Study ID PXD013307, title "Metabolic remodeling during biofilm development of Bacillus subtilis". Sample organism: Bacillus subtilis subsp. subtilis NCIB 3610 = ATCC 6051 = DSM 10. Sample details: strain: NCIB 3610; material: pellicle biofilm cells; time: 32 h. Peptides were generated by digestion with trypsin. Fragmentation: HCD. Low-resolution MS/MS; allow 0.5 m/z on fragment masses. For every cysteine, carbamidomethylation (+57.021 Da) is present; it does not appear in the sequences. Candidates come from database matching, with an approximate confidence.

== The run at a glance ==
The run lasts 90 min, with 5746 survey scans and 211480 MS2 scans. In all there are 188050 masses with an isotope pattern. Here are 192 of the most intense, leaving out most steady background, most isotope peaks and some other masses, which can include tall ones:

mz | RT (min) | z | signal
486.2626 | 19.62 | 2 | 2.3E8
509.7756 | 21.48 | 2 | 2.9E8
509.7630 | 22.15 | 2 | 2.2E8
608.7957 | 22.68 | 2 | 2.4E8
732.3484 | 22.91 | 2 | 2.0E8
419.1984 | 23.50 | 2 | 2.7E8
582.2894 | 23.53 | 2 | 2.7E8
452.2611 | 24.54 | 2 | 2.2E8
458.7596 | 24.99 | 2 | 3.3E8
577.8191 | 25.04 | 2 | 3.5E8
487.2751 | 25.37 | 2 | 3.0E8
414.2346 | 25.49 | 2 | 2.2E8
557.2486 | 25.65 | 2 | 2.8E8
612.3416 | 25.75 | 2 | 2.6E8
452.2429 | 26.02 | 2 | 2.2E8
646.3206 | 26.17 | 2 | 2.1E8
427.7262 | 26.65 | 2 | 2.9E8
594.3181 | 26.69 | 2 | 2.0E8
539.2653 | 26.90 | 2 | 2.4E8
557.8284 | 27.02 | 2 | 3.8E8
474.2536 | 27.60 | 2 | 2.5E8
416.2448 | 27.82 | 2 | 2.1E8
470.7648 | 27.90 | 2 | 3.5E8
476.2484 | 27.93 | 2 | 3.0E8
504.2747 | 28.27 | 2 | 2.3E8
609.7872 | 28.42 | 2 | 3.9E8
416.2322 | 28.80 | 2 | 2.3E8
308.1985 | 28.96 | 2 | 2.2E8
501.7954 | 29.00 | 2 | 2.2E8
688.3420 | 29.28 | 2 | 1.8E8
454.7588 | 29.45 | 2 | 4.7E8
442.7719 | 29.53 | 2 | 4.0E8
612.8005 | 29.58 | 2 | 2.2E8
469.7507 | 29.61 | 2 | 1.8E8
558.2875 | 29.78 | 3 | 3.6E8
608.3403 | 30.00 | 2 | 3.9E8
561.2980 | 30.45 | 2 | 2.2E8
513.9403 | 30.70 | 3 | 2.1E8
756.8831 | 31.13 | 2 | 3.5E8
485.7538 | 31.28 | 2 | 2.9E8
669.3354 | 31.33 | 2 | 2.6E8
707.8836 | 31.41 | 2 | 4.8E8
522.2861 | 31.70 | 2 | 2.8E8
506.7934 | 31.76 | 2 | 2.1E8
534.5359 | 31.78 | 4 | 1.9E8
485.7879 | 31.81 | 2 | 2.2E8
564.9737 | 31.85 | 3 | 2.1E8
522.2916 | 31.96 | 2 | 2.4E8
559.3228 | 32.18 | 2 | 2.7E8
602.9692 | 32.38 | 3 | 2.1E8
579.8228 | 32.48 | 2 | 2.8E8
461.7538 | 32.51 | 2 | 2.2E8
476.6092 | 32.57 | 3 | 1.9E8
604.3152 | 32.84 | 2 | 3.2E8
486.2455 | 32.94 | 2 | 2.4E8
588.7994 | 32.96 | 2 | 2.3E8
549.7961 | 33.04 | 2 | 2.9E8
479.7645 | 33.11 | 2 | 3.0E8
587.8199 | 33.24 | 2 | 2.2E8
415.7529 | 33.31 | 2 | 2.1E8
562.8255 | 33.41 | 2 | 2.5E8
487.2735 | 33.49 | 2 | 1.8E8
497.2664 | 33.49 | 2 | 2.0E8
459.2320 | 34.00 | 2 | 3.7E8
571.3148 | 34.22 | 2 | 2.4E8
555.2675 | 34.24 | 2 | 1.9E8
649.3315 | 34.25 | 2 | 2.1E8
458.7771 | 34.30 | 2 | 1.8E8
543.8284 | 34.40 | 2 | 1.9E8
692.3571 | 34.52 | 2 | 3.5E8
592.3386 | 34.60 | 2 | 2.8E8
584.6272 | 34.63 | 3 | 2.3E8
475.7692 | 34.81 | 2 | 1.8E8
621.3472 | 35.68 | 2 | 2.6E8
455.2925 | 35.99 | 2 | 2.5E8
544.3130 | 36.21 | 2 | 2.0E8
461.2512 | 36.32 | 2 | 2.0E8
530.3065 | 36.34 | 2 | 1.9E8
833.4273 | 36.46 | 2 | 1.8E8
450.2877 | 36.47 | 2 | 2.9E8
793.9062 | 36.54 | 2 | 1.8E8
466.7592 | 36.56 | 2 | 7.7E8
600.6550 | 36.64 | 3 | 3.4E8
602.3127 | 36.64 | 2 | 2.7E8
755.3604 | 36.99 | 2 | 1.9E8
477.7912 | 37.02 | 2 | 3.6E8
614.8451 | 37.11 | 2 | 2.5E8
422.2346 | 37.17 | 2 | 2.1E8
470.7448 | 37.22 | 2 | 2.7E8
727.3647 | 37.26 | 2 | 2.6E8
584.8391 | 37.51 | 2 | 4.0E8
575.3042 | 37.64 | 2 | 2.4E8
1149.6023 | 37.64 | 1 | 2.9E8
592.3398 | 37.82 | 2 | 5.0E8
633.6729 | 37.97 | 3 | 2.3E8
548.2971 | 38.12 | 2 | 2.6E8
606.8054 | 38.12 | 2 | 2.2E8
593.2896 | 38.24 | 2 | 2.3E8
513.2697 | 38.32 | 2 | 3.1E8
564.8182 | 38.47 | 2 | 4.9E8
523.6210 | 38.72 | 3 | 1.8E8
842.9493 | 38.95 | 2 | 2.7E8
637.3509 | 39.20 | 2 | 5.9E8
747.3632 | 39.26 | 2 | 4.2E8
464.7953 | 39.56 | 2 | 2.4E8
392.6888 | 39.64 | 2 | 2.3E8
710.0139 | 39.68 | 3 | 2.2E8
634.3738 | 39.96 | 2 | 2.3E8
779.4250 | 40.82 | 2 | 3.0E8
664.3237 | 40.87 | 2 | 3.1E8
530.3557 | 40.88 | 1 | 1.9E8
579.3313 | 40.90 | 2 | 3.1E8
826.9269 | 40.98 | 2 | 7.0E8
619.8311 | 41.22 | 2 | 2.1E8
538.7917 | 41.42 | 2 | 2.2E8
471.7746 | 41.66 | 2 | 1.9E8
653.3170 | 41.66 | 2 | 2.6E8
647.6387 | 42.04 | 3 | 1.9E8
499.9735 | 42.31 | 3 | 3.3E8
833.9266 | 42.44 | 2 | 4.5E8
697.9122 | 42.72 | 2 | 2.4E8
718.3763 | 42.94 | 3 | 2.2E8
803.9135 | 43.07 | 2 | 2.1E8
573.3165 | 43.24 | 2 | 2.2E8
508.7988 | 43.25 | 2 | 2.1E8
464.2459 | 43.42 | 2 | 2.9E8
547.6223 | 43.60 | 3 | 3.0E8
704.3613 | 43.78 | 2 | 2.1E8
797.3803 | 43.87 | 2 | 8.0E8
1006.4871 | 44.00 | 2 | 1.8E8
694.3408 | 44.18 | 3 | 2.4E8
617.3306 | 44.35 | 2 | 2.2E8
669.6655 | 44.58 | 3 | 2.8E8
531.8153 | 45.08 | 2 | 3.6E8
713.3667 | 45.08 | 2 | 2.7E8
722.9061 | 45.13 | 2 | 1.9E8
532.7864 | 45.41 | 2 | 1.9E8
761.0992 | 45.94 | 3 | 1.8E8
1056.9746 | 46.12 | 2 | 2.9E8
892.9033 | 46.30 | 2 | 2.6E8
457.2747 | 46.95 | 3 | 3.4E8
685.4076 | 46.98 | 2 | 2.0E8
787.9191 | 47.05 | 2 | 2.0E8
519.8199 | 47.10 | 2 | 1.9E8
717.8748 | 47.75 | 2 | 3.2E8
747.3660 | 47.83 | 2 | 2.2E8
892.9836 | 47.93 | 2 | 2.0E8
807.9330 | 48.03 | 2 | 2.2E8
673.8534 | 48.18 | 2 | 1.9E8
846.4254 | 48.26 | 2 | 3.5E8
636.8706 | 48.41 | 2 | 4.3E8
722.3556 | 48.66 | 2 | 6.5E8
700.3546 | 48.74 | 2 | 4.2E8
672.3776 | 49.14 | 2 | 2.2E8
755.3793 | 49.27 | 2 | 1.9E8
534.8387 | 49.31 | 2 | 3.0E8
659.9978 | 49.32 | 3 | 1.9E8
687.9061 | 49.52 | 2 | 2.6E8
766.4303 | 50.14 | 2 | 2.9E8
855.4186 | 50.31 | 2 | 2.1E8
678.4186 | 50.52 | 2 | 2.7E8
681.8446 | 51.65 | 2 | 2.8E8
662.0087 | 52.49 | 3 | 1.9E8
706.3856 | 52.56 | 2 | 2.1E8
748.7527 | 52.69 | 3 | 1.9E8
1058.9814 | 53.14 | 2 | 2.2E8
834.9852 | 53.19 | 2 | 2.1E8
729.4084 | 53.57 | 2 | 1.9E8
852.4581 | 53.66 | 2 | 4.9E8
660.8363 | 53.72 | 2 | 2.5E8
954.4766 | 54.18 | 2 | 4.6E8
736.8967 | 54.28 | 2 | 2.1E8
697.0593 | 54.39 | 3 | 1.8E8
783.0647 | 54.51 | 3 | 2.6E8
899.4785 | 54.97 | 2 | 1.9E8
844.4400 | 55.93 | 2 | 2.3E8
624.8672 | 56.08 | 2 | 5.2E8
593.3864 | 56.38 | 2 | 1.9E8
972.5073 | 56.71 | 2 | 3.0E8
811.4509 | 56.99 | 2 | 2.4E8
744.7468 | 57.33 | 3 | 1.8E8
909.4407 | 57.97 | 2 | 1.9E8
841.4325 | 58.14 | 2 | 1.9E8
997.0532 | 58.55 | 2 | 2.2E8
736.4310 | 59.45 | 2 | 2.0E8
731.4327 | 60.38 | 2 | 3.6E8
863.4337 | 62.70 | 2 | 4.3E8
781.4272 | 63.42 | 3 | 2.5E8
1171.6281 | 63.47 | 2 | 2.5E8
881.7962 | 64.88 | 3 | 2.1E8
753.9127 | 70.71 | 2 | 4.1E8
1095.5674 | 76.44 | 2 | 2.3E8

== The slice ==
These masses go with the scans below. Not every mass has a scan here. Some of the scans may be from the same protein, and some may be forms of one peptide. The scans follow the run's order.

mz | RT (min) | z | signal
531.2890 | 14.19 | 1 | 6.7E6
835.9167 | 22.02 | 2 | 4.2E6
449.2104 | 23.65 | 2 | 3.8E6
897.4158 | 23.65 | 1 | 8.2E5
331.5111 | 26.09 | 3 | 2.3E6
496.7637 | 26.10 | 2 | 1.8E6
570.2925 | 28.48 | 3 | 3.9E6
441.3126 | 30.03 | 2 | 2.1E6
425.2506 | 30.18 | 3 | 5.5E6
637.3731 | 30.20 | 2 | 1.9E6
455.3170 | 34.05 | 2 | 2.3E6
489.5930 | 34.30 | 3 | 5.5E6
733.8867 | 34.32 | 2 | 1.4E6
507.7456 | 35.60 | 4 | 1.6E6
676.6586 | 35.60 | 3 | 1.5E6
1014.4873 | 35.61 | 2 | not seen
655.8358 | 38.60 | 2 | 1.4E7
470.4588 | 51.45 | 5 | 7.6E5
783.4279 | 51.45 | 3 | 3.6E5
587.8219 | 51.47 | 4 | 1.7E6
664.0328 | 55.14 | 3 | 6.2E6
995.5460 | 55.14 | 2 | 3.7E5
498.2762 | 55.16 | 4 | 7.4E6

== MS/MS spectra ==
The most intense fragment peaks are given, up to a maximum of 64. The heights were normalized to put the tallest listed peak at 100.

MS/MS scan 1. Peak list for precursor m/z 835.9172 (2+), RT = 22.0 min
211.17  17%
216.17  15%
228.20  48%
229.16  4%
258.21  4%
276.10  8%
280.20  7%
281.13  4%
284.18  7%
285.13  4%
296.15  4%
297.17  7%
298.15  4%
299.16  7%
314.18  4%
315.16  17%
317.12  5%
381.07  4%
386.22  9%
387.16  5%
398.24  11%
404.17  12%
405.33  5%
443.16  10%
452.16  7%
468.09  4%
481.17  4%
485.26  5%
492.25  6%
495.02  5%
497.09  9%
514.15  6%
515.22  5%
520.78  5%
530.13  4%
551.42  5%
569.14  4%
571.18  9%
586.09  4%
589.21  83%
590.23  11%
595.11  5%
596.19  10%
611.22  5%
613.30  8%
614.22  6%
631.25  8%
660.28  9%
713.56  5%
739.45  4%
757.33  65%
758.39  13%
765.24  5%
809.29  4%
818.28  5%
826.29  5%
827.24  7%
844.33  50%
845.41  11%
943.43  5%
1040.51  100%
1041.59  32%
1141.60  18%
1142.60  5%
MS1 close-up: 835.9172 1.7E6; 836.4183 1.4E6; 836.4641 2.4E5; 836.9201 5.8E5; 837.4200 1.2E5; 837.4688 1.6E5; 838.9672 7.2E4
Marked peaks: 211.17 is b2-NH3, 228.20 is b2, 276.10 is y2, 297.17 is b3-H2O, 315.16 is b3, 398.24 is b4-H2O, 492.25 is y4, 520.78 is y10^2+, 530.13 is b5, 571.18 is y11^2+ or y5-H2O, 589.21 is y5, 590.23 is y5 iso1, 613.30 is b6-H2O, 631.25 is b6, 660.28 is y6, 757.33 is y7, 758.39 is y7 iso1, 809.29 is b8-H2O, 826.29 is y8-H2O, 844.33 is y8, 845.41 is y8 iso1, 943.43 is y9, 1040.51 is y10, 1041.59 is y10 iso1, 1141.60 is y11, 1142.60 is y11 iso1
Best match: VQSTNTPVSPAPSEEK, secure, 99%
From: Ribonuclease R (rnr, O32231)

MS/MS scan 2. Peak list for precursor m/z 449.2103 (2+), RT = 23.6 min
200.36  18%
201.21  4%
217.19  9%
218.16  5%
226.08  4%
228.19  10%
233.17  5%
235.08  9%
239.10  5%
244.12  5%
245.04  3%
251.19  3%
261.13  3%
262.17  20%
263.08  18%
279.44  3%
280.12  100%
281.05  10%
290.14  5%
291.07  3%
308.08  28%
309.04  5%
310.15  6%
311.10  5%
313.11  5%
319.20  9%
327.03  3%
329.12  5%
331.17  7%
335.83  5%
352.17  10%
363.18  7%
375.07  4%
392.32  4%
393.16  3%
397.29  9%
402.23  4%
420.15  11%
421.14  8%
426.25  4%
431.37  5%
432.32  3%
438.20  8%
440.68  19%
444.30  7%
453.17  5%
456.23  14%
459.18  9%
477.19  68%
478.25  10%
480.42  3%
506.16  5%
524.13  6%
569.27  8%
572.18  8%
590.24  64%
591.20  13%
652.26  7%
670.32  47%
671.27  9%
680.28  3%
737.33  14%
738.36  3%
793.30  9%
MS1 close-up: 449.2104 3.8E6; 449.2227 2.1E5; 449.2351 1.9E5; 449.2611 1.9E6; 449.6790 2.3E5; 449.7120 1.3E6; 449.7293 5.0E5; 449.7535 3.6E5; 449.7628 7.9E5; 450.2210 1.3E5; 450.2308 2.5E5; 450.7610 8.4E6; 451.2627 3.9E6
Marked peaks: 244.12 is y2-H2O, 262.17 is y2, 280.12 is a2, 290.14 is b2-H2O, 308.08 is b2, 363.18 is y3, 402.23 is y4-H2O, 420.15 is y4, 459.18 is y5-H2O, 477.19 is y5, 590.24 is y6, 591.20 is y6 iso1, 737.33 is y7, 738.36 is y7 iso1
Best match: CFIGGTDK, secure, 99%
From: DEAD-box ATP-dependent RNA helicase CshB (cshB, P54475)

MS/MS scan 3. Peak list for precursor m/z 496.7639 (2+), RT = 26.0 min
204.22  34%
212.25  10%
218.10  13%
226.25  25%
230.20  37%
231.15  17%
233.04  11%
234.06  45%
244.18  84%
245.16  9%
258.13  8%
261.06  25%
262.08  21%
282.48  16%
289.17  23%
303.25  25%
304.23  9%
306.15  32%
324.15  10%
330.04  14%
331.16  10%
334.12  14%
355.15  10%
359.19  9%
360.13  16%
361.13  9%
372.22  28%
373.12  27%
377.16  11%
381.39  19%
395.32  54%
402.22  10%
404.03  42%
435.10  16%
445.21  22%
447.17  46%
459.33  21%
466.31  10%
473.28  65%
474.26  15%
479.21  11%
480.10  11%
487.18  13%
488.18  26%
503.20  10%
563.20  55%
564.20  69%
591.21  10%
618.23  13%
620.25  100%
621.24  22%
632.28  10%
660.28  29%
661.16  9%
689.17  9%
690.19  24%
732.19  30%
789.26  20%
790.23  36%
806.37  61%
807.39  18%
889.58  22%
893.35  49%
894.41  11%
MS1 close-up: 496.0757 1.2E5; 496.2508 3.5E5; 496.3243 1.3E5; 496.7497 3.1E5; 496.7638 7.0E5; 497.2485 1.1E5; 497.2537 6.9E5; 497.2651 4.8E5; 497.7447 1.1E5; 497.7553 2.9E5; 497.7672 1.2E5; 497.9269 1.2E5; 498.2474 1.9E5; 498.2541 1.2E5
Marked peaks: 244.18 is y2, 355.15 is b3-H2O, 372.22 is y3, 373.12 is b3, 404.03 is y6^2+, 473.28 is y4, 474.26 is y4 iso1, 620.25 is y5, 806.37 is y6, 807.39 is y6 iso1
Best match: GEWFTKPK, secure, 99%
From: Ribonuclease R (rnr, O32231)

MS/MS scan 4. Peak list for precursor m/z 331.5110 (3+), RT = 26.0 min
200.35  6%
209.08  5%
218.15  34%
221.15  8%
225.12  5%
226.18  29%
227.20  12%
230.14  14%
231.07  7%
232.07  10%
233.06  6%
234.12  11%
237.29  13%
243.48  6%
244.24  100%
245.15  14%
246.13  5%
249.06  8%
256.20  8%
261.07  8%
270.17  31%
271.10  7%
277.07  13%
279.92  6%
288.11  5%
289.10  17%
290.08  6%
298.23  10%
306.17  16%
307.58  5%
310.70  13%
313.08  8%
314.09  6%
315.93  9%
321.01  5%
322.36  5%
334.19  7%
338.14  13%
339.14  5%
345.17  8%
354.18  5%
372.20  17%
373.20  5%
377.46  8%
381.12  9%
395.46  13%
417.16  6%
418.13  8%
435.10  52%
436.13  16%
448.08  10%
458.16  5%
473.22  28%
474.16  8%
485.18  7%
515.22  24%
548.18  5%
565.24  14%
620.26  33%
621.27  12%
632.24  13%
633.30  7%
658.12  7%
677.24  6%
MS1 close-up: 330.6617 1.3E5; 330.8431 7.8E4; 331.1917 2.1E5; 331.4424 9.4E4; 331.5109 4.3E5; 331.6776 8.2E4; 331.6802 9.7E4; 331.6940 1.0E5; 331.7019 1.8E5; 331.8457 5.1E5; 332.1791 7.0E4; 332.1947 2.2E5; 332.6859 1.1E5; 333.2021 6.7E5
The same neutral mass as scan 3, at another charge and at about the same time. The peaks in common include that scan's y2, y3, y4 and y5.
Marked peaks: 226.18 is y2-H2O, 237.29 is y4^2+, 244.24 is y2, 310.70 is y5^2+, 345.17 is a3, 372.20 is y3, 473.22 is y4, 474.16 is y4 iso1, 620.26 is y5
Best match: GEWFTKPK, secure, 98%
From: Ribonuclease R (rnr, O32231)

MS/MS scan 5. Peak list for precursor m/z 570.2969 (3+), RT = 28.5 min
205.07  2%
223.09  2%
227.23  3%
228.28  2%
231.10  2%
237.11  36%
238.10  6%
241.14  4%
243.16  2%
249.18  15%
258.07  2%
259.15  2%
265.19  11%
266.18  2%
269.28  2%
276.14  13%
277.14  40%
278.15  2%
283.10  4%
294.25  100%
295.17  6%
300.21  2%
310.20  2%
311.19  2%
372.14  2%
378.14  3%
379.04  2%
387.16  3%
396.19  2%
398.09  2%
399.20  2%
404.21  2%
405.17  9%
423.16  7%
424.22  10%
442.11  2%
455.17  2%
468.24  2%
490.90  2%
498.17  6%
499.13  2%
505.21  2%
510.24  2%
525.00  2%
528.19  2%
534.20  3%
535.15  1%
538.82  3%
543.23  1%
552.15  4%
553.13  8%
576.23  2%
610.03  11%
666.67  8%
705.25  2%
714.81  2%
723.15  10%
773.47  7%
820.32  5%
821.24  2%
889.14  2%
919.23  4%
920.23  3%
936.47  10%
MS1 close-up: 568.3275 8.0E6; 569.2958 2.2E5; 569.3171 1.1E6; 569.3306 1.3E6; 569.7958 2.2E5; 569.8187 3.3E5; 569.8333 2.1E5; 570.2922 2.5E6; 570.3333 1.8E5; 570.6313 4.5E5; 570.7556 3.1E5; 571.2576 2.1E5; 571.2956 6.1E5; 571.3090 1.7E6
Marked peaks: 237.11 is a2, 258.07 is y2-H2O, 265.19 is b2, 276.14 is y2, 378.14 is b3, 610.03 is y11^2+, 723.15 is y13^2+, 820.32 is y7, 821.24 is y7 iso1
Best match: TYLINGKVDEATQEK, secure, 99%
From: Ribonuclease R (rnr, O32231)

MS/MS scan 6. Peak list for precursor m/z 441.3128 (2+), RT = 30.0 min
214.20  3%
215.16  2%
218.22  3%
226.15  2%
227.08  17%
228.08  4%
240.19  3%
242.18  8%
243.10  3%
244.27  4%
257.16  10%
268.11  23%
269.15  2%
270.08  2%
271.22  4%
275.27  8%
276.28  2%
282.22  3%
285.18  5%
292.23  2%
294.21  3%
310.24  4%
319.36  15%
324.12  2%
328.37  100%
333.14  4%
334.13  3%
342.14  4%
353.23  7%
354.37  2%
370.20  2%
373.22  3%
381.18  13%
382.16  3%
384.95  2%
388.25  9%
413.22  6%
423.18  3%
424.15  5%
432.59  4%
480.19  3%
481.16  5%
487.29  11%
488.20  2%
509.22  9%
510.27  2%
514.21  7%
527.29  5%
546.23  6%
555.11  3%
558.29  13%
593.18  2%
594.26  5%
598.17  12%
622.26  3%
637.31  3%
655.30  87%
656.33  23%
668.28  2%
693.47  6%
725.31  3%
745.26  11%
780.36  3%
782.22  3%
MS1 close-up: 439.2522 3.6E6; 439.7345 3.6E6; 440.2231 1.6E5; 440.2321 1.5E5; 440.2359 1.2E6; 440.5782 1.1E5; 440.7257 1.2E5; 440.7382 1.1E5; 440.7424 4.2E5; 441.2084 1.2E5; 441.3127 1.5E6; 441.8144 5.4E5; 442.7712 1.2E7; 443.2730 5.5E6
Marked peaks: 227.08 is b2, 257.16 is y2-H2O, 275.27 is y2, 324.12 is b3, 328.37 is y6^2+, 370.20 is y3-H2O, 388.25 is y3, 487.29 is y4, 488.20 is y4 iso1, 558.29 is y5, 655.30 is y6, 656.33 is y6 iso1
Best match: LIPAVLKK, secure, 99%
From: DEAD-box ATP-dependent RNA helicase CshB (cshB, P54475)

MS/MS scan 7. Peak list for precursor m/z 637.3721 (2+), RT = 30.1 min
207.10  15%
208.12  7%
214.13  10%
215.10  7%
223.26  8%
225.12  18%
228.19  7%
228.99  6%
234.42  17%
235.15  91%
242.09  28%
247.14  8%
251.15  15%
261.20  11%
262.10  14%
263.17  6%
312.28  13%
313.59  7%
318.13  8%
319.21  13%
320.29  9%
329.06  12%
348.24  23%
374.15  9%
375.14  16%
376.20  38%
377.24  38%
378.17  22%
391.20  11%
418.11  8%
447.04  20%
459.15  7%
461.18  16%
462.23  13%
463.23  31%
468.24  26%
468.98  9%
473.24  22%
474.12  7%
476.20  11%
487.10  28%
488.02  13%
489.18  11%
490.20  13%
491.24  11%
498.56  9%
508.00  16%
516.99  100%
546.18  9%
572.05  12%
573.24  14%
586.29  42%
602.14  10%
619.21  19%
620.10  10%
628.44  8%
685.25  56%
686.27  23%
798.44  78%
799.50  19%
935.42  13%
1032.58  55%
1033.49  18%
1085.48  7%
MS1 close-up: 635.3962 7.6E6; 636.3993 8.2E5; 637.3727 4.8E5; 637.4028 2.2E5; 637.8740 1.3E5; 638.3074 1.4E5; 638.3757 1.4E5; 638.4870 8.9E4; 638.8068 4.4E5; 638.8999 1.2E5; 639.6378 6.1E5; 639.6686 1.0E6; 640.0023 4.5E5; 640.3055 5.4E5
Marked peaks: 214.13 is a2 or y2-H2O, 225.12 is b2-NH3, 242.09 is b2, 329.06 is y3, 459.15 is b4-NH3, 468.24 is y9^2+, 476.20 is b4, 487.10 is y5, 516.99 is y10^2+, 586.29 is y6, 628.44 is prec-H2O^2+, 685.25 is y7, 686.27 is y7 iso1, 798.44 is y8, 799.50 is y8 iso1, 935.42 is y9, 1032.58 is y10, 1033.49 is y10 iso1
Best match: IQPHLVVGTPGR, secure, 99%
From: DEAD-box ATP-dependent RNA helicase CshB (cshB, P54475)

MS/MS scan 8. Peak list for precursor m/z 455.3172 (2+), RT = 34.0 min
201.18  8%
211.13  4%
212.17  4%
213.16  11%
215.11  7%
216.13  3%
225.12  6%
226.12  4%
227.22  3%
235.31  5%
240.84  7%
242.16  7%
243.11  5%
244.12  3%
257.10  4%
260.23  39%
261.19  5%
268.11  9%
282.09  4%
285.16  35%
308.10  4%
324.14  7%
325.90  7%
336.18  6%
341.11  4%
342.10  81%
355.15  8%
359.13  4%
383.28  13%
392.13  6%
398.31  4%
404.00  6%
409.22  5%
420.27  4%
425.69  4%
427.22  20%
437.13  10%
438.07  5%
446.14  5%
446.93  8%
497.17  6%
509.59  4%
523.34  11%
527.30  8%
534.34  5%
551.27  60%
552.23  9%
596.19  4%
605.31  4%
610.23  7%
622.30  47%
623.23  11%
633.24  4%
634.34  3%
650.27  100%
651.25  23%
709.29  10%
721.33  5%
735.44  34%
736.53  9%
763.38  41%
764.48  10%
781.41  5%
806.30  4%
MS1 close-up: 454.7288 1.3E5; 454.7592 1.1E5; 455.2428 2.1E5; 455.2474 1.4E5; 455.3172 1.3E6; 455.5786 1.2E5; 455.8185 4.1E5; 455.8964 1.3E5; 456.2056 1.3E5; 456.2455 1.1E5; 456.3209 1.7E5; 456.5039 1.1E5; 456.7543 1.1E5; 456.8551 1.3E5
Marked peaks: 260.23 is y2, 355.15 is a3, 359.13 is y3, 383.28 is b3, 523.34 is a5, 527.30 is y5, 534.34 is b5-NH3, 551.27 is b5, 552.23 is b5 iso1, 633.24 is b6-NH3, 650.27 is b6, 651.25 is b6 iso1, 763.38 is b7, 764.48 is b7 iso1
Best match: RLIPAVLK, probable, 95%
From: DEAD-box ATP-dependent RNA helicase CshB (cshB, P54475)

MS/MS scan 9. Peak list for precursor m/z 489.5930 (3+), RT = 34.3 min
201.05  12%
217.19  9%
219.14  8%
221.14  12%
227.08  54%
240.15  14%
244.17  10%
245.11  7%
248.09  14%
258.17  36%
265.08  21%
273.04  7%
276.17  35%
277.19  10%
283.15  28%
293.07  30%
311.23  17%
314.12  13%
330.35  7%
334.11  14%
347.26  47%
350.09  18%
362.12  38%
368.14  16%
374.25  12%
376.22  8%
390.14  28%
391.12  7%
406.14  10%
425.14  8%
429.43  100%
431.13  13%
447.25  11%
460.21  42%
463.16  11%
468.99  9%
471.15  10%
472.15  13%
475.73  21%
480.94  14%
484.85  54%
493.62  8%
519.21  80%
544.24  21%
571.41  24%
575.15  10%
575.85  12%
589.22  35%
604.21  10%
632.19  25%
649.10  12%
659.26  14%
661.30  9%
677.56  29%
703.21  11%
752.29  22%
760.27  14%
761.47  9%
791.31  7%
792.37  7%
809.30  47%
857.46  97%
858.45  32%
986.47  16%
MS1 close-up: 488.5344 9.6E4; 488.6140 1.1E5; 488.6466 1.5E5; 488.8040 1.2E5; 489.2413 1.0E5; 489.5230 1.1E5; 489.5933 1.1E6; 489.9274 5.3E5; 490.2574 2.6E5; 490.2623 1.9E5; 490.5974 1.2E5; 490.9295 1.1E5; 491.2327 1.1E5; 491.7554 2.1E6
Marked peaks: 273.04 is y4^2+, 330.35 is y5^2+, 429.43 is y7^2+, 431.13 is y3, 463.16 is b4-H2O, 493.62 is y8^2+, 519.21 is b9^2+, 544.24 is y4, 649.10 is y10^2+, 659.26 is y5, 677.56 is y11^2+, 760.27 is y6, 857.46 is y7, 858.45 is y7 iso1, 986.47 is y8
Best match: LGFYEPTDIQKR, secure, 99%
From: DEAD-box ATP-dependent RNA helicase CshB (cshB, P54475)

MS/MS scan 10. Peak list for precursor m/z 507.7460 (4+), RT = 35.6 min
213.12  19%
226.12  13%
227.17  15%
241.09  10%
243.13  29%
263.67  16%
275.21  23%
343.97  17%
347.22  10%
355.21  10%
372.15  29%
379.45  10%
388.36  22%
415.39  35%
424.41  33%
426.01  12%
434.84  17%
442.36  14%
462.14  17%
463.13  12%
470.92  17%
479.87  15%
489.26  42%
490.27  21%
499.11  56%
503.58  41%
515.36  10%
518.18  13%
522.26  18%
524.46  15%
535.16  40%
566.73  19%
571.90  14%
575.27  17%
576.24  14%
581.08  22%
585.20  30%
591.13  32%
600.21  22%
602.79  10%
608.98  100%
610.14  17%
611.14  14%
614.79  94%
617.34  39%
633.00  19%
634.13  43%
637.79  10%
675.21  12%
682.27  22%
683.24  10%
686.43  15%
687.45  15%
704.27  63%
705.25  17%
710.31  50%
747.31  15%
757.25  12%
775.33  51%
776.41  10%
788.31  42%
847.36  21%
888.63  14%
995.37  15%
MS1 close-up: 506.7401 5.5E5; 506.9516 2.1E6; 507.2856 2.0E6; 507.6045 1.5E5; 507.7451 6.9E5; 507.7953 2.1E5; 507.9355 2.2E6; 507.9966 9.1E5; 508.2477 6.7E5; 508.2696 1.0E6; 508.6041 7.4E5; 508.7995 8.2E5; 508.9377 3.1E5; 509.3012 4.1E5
Marked peaks: 424.41 is y7^2+, 503.58 is prec-H2O^4+, 522.26 is y4, 524.46 is y9^2+, 581.08 is y10^2+, 591.13 is y15^3+ or b10^2+, 614.79 is y16^3+, 710.31 is y6, 847.36 is y7
Best match: WAERLPDIAEHTSSMER, secure, 99%
From: Ribonuclease R (rnr, O32231)

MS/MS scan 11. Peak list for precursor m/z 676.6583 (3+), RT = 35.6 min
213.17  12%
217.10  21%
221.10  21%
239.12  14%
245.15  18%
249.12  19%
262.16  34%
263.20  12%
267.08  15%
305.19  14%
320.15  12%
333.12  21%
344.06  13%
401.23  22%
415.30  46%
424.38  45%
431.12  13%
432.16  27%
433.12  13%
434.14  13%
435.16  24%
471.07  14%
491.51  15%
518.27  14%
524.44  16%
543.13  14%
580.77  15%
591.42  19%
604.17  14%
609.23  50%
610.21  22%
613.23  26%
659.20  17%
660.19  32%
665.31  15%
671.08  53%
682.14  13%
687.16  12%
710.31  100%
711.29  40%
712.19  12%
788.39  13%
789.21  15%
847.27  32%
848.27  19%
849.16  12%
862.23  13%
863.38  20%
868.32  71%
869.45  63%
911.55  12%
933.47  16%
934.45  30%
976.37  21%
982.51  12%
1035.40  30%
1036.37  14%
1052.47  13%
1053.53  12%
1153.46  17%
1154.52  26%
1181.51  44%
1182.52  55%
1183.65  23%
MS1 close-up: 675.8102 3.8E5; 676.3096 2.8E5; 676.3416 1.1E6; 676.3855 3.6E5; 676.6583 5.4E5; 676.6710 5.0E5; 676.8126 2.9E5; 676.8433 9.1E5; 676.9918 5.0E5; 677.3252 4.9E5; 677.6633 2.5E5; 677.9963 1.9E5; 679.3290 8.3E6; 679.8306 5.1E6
Same neutral mass as scan 10, at another charge and at about the same time. Shared peaks include that scan's y6, y7, y7^2+, y9^2+ and y10^2+.
Marked peaks: 305.19 is y5^2+, 424.38 is y7^2+, 435.16 is y3, 491.51 is b8^2+, 524.44 is y9^2+, 543.13 is b4, 580.77 is y10^2+, 591.42 is b10^2+, 609.23 is y5, 610.21 is y5 iso1, 660.19 is b11^2+, 710.31 is y6, 711.29 is y6 iso1, 788.39 is b14-H2O^2+, 847.27 is y7, 848.27 is y7 iso1, 863.38 is b15^2+, 868.32 is b7, 976.37 is y8, 1052.47 is b9, 1181.51 is b10
Best match: WAERLPDIAEHTSSMER, secure, 99%
From: Ribonuclease R (rnr, O32231)

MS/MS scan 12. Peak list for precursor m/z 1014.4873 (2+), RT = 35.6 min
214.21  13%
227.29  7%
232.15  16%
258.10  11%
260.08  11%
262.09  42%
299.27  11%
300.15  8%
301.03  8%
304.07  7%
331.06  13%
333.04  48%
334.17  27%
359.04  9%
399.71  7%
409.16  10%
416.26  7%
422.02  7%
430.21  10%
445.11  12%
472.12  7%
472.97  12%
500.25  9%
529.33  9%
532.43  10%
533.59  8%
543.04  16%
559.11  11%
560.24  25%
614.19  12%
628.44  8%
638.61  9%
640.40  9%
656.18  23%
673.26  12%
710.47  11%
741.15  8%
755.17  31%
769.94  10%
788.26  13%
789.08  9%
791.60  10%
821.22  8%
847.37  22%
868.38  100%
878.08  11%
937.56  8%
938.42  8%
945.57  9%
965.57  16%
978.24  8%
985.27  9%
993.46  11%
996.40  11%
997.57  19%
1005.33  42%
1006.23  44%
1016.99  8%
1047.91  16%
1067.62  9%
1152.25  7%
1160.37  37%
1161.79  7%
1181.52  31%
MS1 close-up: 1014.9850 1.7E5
The same neutral mass as scan 11, at another charge and at about the same time. The peaks in common include scan 11's b4, b7, b10 and y7.
Marked peaks: 258.10 is b2, 304.07 is y2, 359.04 is a3, 543.04 is b4, 656.18 is b5, 710.47 is y6 or b12^2+, 821.22 is y14^2+, 847.37 is y7, 868.38 is b7, 1005.33 is prec-H2O^2+, 1006.23 is prec-NH3^2+, 1160.37 is y10, 1181.52 is b10
Best match: WAERLPDIAEHTSSMER, secure, 99%
From: Ribonuclease R (rnr, O32231)

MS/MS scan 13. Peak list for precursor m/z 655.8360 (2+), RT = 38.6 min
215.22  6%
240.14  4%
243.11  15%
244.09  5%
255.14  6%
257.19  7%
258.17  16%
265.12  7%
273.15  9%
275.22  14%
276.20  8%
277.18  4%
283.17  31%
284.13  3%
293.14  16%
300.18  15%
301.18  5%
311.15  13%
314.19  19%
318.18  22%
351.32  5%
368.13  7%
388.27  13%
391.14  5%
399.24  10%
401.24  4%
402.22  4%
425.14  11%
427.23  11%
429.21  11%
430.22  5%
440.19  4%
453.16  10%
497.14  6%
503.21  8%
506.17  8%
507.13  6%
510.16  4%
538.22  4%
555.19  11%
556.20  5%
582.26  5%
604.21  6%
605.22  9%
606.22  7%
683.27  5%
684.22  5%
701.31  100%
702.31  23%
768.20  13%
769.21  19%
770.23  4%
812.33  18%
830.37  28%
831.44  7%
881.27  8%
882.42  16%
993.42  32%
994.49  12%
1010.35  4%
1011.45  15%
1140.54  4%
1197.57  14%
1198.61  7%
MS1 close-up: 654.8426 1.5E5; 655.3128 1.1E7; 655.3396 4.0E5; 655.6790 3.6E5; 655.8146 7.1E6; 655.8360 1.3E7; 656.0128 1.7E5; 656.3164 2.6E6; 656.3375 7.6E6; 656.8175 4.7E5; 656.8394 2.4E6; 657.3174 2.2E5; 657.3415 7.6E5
Against scan 9, the neutral mass is about 156.10 Da lighter. Shifted by that mass, divided by the ion's charge: that scan's y3 to 275.22 (y2 here), y4 to 388.27 (y3 here), y5 to 503.21 (y4 here), y7 to 701.31 (y6 here), y7^2+ to 351.32 (y6^2+ here).
Marked peaks: 257.19 is y2-H2O, 258.17 is y2-NH3, 275.22 is y2, 300.18 is b3-H2O, 318.18 is b3, 351.32 is y6^2+, 388.27 is y3, 453.16 is a4, 497.14 is y8^2+, 503.21 is y4, 582.26 is a5, 683.27 is y6-H2O, 701.31 is y6, 702.31 is y6 iso1, 812.33 is y7-H2O, 830.37 is y7, 831.44 is y7 iso1, 993.42 is y8, 994.49 is y8 iso1, 1140.54 is y9, 1197.57 is y10, 1198.61 is y10 iso1
Best match: LGFYEPTDIQK, secure, 99%
From: DEAD-box ATP-dependent RNA helicase CshB (cshB, P54475)

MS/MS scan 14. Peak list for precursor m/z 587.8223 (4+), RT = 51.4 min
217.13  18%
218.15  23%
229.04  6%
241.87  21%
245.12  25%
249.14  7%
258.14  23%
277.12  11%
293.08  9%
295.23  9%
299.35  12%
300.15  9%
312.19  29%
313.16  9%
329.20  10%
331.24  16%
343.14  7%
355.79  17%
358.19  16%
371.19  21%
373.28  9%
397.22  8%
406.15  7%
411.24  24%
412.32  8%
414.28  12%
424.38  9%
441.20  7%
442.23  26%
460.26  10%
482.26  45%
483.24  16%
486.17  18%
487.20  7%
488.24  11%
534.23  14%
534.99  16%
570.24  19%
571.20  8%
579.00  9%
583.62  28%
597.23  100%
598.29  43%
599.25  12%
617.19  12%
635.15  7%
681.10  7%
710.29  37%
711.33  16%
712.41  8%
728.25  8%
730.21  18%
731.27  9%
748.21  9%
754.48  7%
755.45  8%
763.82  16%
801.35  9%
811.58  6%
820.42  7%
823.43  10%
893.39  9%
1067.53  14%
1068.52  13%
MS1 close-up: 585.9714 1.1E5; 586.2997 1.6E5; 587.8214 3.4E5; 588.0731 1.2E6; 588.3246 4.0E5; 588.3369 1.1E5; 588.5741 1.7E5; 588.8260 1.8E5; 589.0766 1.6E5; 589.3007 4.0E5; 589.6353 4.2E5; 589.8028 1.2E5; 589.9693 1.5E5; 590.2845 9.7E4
Marked peaks: 299.35 is y5^2+, 312.19 is y2, 331.24 is a3, 355.79 is y6^2+, 411.24 is y3, 412.32 is y3 iso1, 482.26 is y4, 483.24 is y4 iso1, 488.24 is b4-H2O, 534.23 is y9^2+, 583.62 is prec-H2O^4+, 597.23 is y5, 635.15 is b5, 710.29 is y6, 711.33 is y6 iso1, 754.48 is b12-H2O^2+, 763.82 is b12^2+, 820.42 is b13^2+, 823.43 is y7, 893.39 is b7-H2O, 1067.53 is y9
Best match: ETKFELYELKPFIIDAVHR, secure, 99%
From: DEAD-box ATP-dependent RNA helicase CshB (cshB, P54475)

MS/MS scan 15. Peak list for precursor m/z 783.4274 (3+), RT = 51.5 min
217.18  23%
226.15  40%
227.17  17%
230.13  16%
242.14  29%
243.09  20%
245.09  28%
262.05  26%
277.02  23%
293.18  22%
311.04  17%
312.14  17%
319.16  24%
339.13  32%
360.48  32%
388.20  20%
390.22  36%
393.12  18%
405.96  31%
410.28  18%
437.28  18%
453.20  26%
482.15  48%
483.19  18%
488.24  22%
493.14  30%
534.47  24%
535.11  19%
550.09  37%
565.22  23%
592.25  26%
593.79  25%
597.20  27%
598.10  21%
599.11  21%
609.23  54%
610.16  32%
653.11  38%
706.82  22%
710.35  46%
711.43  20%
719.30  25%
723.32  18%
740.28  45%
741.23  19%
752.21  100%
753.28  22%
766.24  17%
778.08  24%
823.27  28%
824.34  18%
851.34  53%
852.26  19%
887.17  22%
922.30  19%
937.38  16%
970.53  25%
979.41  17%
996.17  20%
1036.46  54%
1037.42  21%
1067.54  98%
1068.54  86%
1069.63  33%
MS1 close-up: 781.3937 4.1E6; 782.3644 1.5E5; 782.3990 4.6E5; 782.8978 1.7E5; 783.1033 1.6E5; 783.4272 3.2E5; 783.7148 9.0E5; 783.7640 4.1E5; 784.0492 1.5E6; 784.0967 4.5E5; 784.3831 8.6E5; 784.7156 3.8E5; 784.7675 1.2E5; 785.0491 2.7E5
Same neutral mass as scan 14, at another charge and at about the same time. Shared peaks include scan 14's y2, y4, y5, y6, y7 and y9.
Marked peaks: 312.14 is y2, 393.12 is y3-H2O, 482.15 is y4, 483.19 is y4 iso1, 488.24 is b4-H2O, 534.47 is y9^2+ or y13^3+, 597.20 is y5, 710.35 is y6, 711.43 is y6 iso1, 719.30 is y12^2+, 740.28 is y18^3+, 823.27 is y7, 824.34 is y7 iso1, 970.53 is y8, 1067.54 is y9
Best match: ETKFELYELKPFIIDAVHR, secure, 99%
From: DEAD-box ATP-dependent RNA helicase CshB (cshB, P54475)

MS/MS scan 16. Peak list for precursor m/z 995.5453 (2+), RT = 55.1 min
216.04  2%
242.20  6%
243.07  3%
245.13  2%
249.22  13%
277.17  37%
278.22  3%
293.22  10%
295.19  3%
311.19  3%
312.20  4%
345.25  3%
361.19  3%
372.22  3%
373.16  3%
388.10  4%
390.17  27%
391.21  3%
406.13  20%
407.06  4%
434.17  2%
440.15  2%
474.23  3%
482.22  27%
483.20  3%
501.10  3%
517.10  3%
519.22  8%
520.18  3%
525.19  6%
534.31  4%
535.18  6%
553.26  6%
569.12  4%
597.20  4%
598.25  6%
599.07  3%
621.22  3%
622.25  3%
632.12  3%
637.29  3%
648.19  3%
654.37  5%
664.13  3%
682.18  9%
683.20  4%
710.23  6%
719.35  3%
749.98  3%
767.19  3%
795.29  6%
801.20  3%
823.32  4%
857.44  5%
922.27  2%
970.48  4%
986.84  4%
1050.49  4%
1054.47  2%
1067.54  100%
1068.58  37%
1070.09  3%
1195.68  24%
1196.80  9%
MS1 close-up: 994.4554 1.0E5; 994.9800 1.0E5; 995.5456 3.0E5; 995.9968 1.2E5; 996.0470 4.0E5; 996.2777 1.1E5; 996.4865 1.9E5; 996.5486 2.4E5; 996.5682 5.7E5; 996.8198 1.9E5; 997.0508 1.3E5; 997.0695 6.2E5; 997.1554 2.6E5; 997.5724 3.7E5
Relative to scan 14, the neutral mass is about 358.18 Da lighter. Shared peaks include that scan's y2, y4, y5, y7, y9 and y9^2+. Moved by the same mass: that scan's b5 to 277.17 (b2 here).
Marked peaks: 249.22 is a2, 277.17 is b2, 295.19 is y2-NH3, 312.20 is y2, 372.22 is b3-H2O, 390.17 is b3, 391.21 is b3 iso1, 482.22 is y4, 483.20 is y4 iso1, 534.31 is y9^2+, 535.18 is b4-H2O, 553.26 is b4, 597.20 is y5, 598.25 is y10^2+, 682.18 is b5, 683.20 is b5 iso1, 719.35 is y12^2+, 795.29 is b6, 823.32 is y7, 857.44 is y14^2+, 970.48 is y8, 1050.49 is y9-NH3, 1067.54 is y9, 1068.58 is y9 iso1, 1195.68 is y10, 1196.80 is y10 iso1
Best match: FELYELKPFIIDAVHR, secure, 99%
From: DEAD-box ATP-dependent RNA helicase CshB (cshB, P54475)

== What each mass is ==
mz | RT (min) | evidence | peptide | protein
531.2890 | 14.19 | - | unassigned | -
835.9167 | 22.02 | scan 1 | VQSTNTPVSPAPSEEK | rnr
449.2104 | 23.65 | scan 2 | CFIGGTDK | cshB
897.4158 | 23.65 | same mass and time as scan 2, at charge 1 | CFIGGTDK | cshB
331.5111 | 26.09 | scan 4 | GEWFTKPK | rnr
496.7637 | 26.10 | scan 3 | GEWFTKPK | rnr
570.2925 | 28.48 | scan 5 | TYLINGKVDEATQEK | rnr
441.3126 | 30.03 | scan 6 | LIPAVLKK | cshB
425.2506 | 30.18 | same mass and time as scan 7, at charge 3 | IQPHLVVGTPGR | cshB
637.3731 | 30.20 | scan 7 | IQPHLVVGTPGR | cshB
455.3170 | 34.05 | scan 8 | RLIPAVLK | cshB
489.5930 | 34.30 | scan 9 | LGFYEPTDIQKR | cshB
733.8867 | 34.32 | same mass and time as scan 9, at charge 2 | LGFYEPTDIQKR | cshB
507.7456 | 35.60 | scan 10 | WAERLPDIAEHTSSMER | rnr
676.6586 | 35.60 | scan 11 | WAERLPDIAEHTSSMER | rnr
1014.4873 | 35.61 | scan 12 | WAERLPDIAEHTSSMER | rnr
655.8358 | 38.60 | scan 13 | LGFYEPTDIQK | cshB
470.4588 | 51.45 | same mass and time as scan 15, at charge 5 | ETKFELYELKPFIIDAVHR | cshB
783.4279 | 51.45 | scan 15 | ETKFELYELKPFIIDAVHR | cshB
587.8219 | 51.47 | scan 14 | ETKFELYELKPFIIDAVHR | cshB
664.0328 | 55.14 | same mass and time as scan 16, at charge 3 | FELYELKPFIIDAVHR | cshB
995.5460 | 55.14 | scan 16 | FELYELKPFIIDAVHR | cshB
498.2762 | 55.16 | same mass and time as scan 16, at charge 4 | FELYELKPFIIDAVHR | cshB

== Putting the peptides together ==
- Scans 1, 3, 4, 5, 10, 11 and 12: 4 peptides of Ribonuclease R (rnr, O32231). These scans cover residues 574-605 and 736-759 of its 779 residues.
- Scans 2, 6, 7, 8, 9, 13, 14, 15 and 16: 8 peptides of DEAD-box ATP-dependent RNA helicase CshB (cshB, P54475). These scans cover residues 3-41, 108-115 and 124-135 of its 438 residues.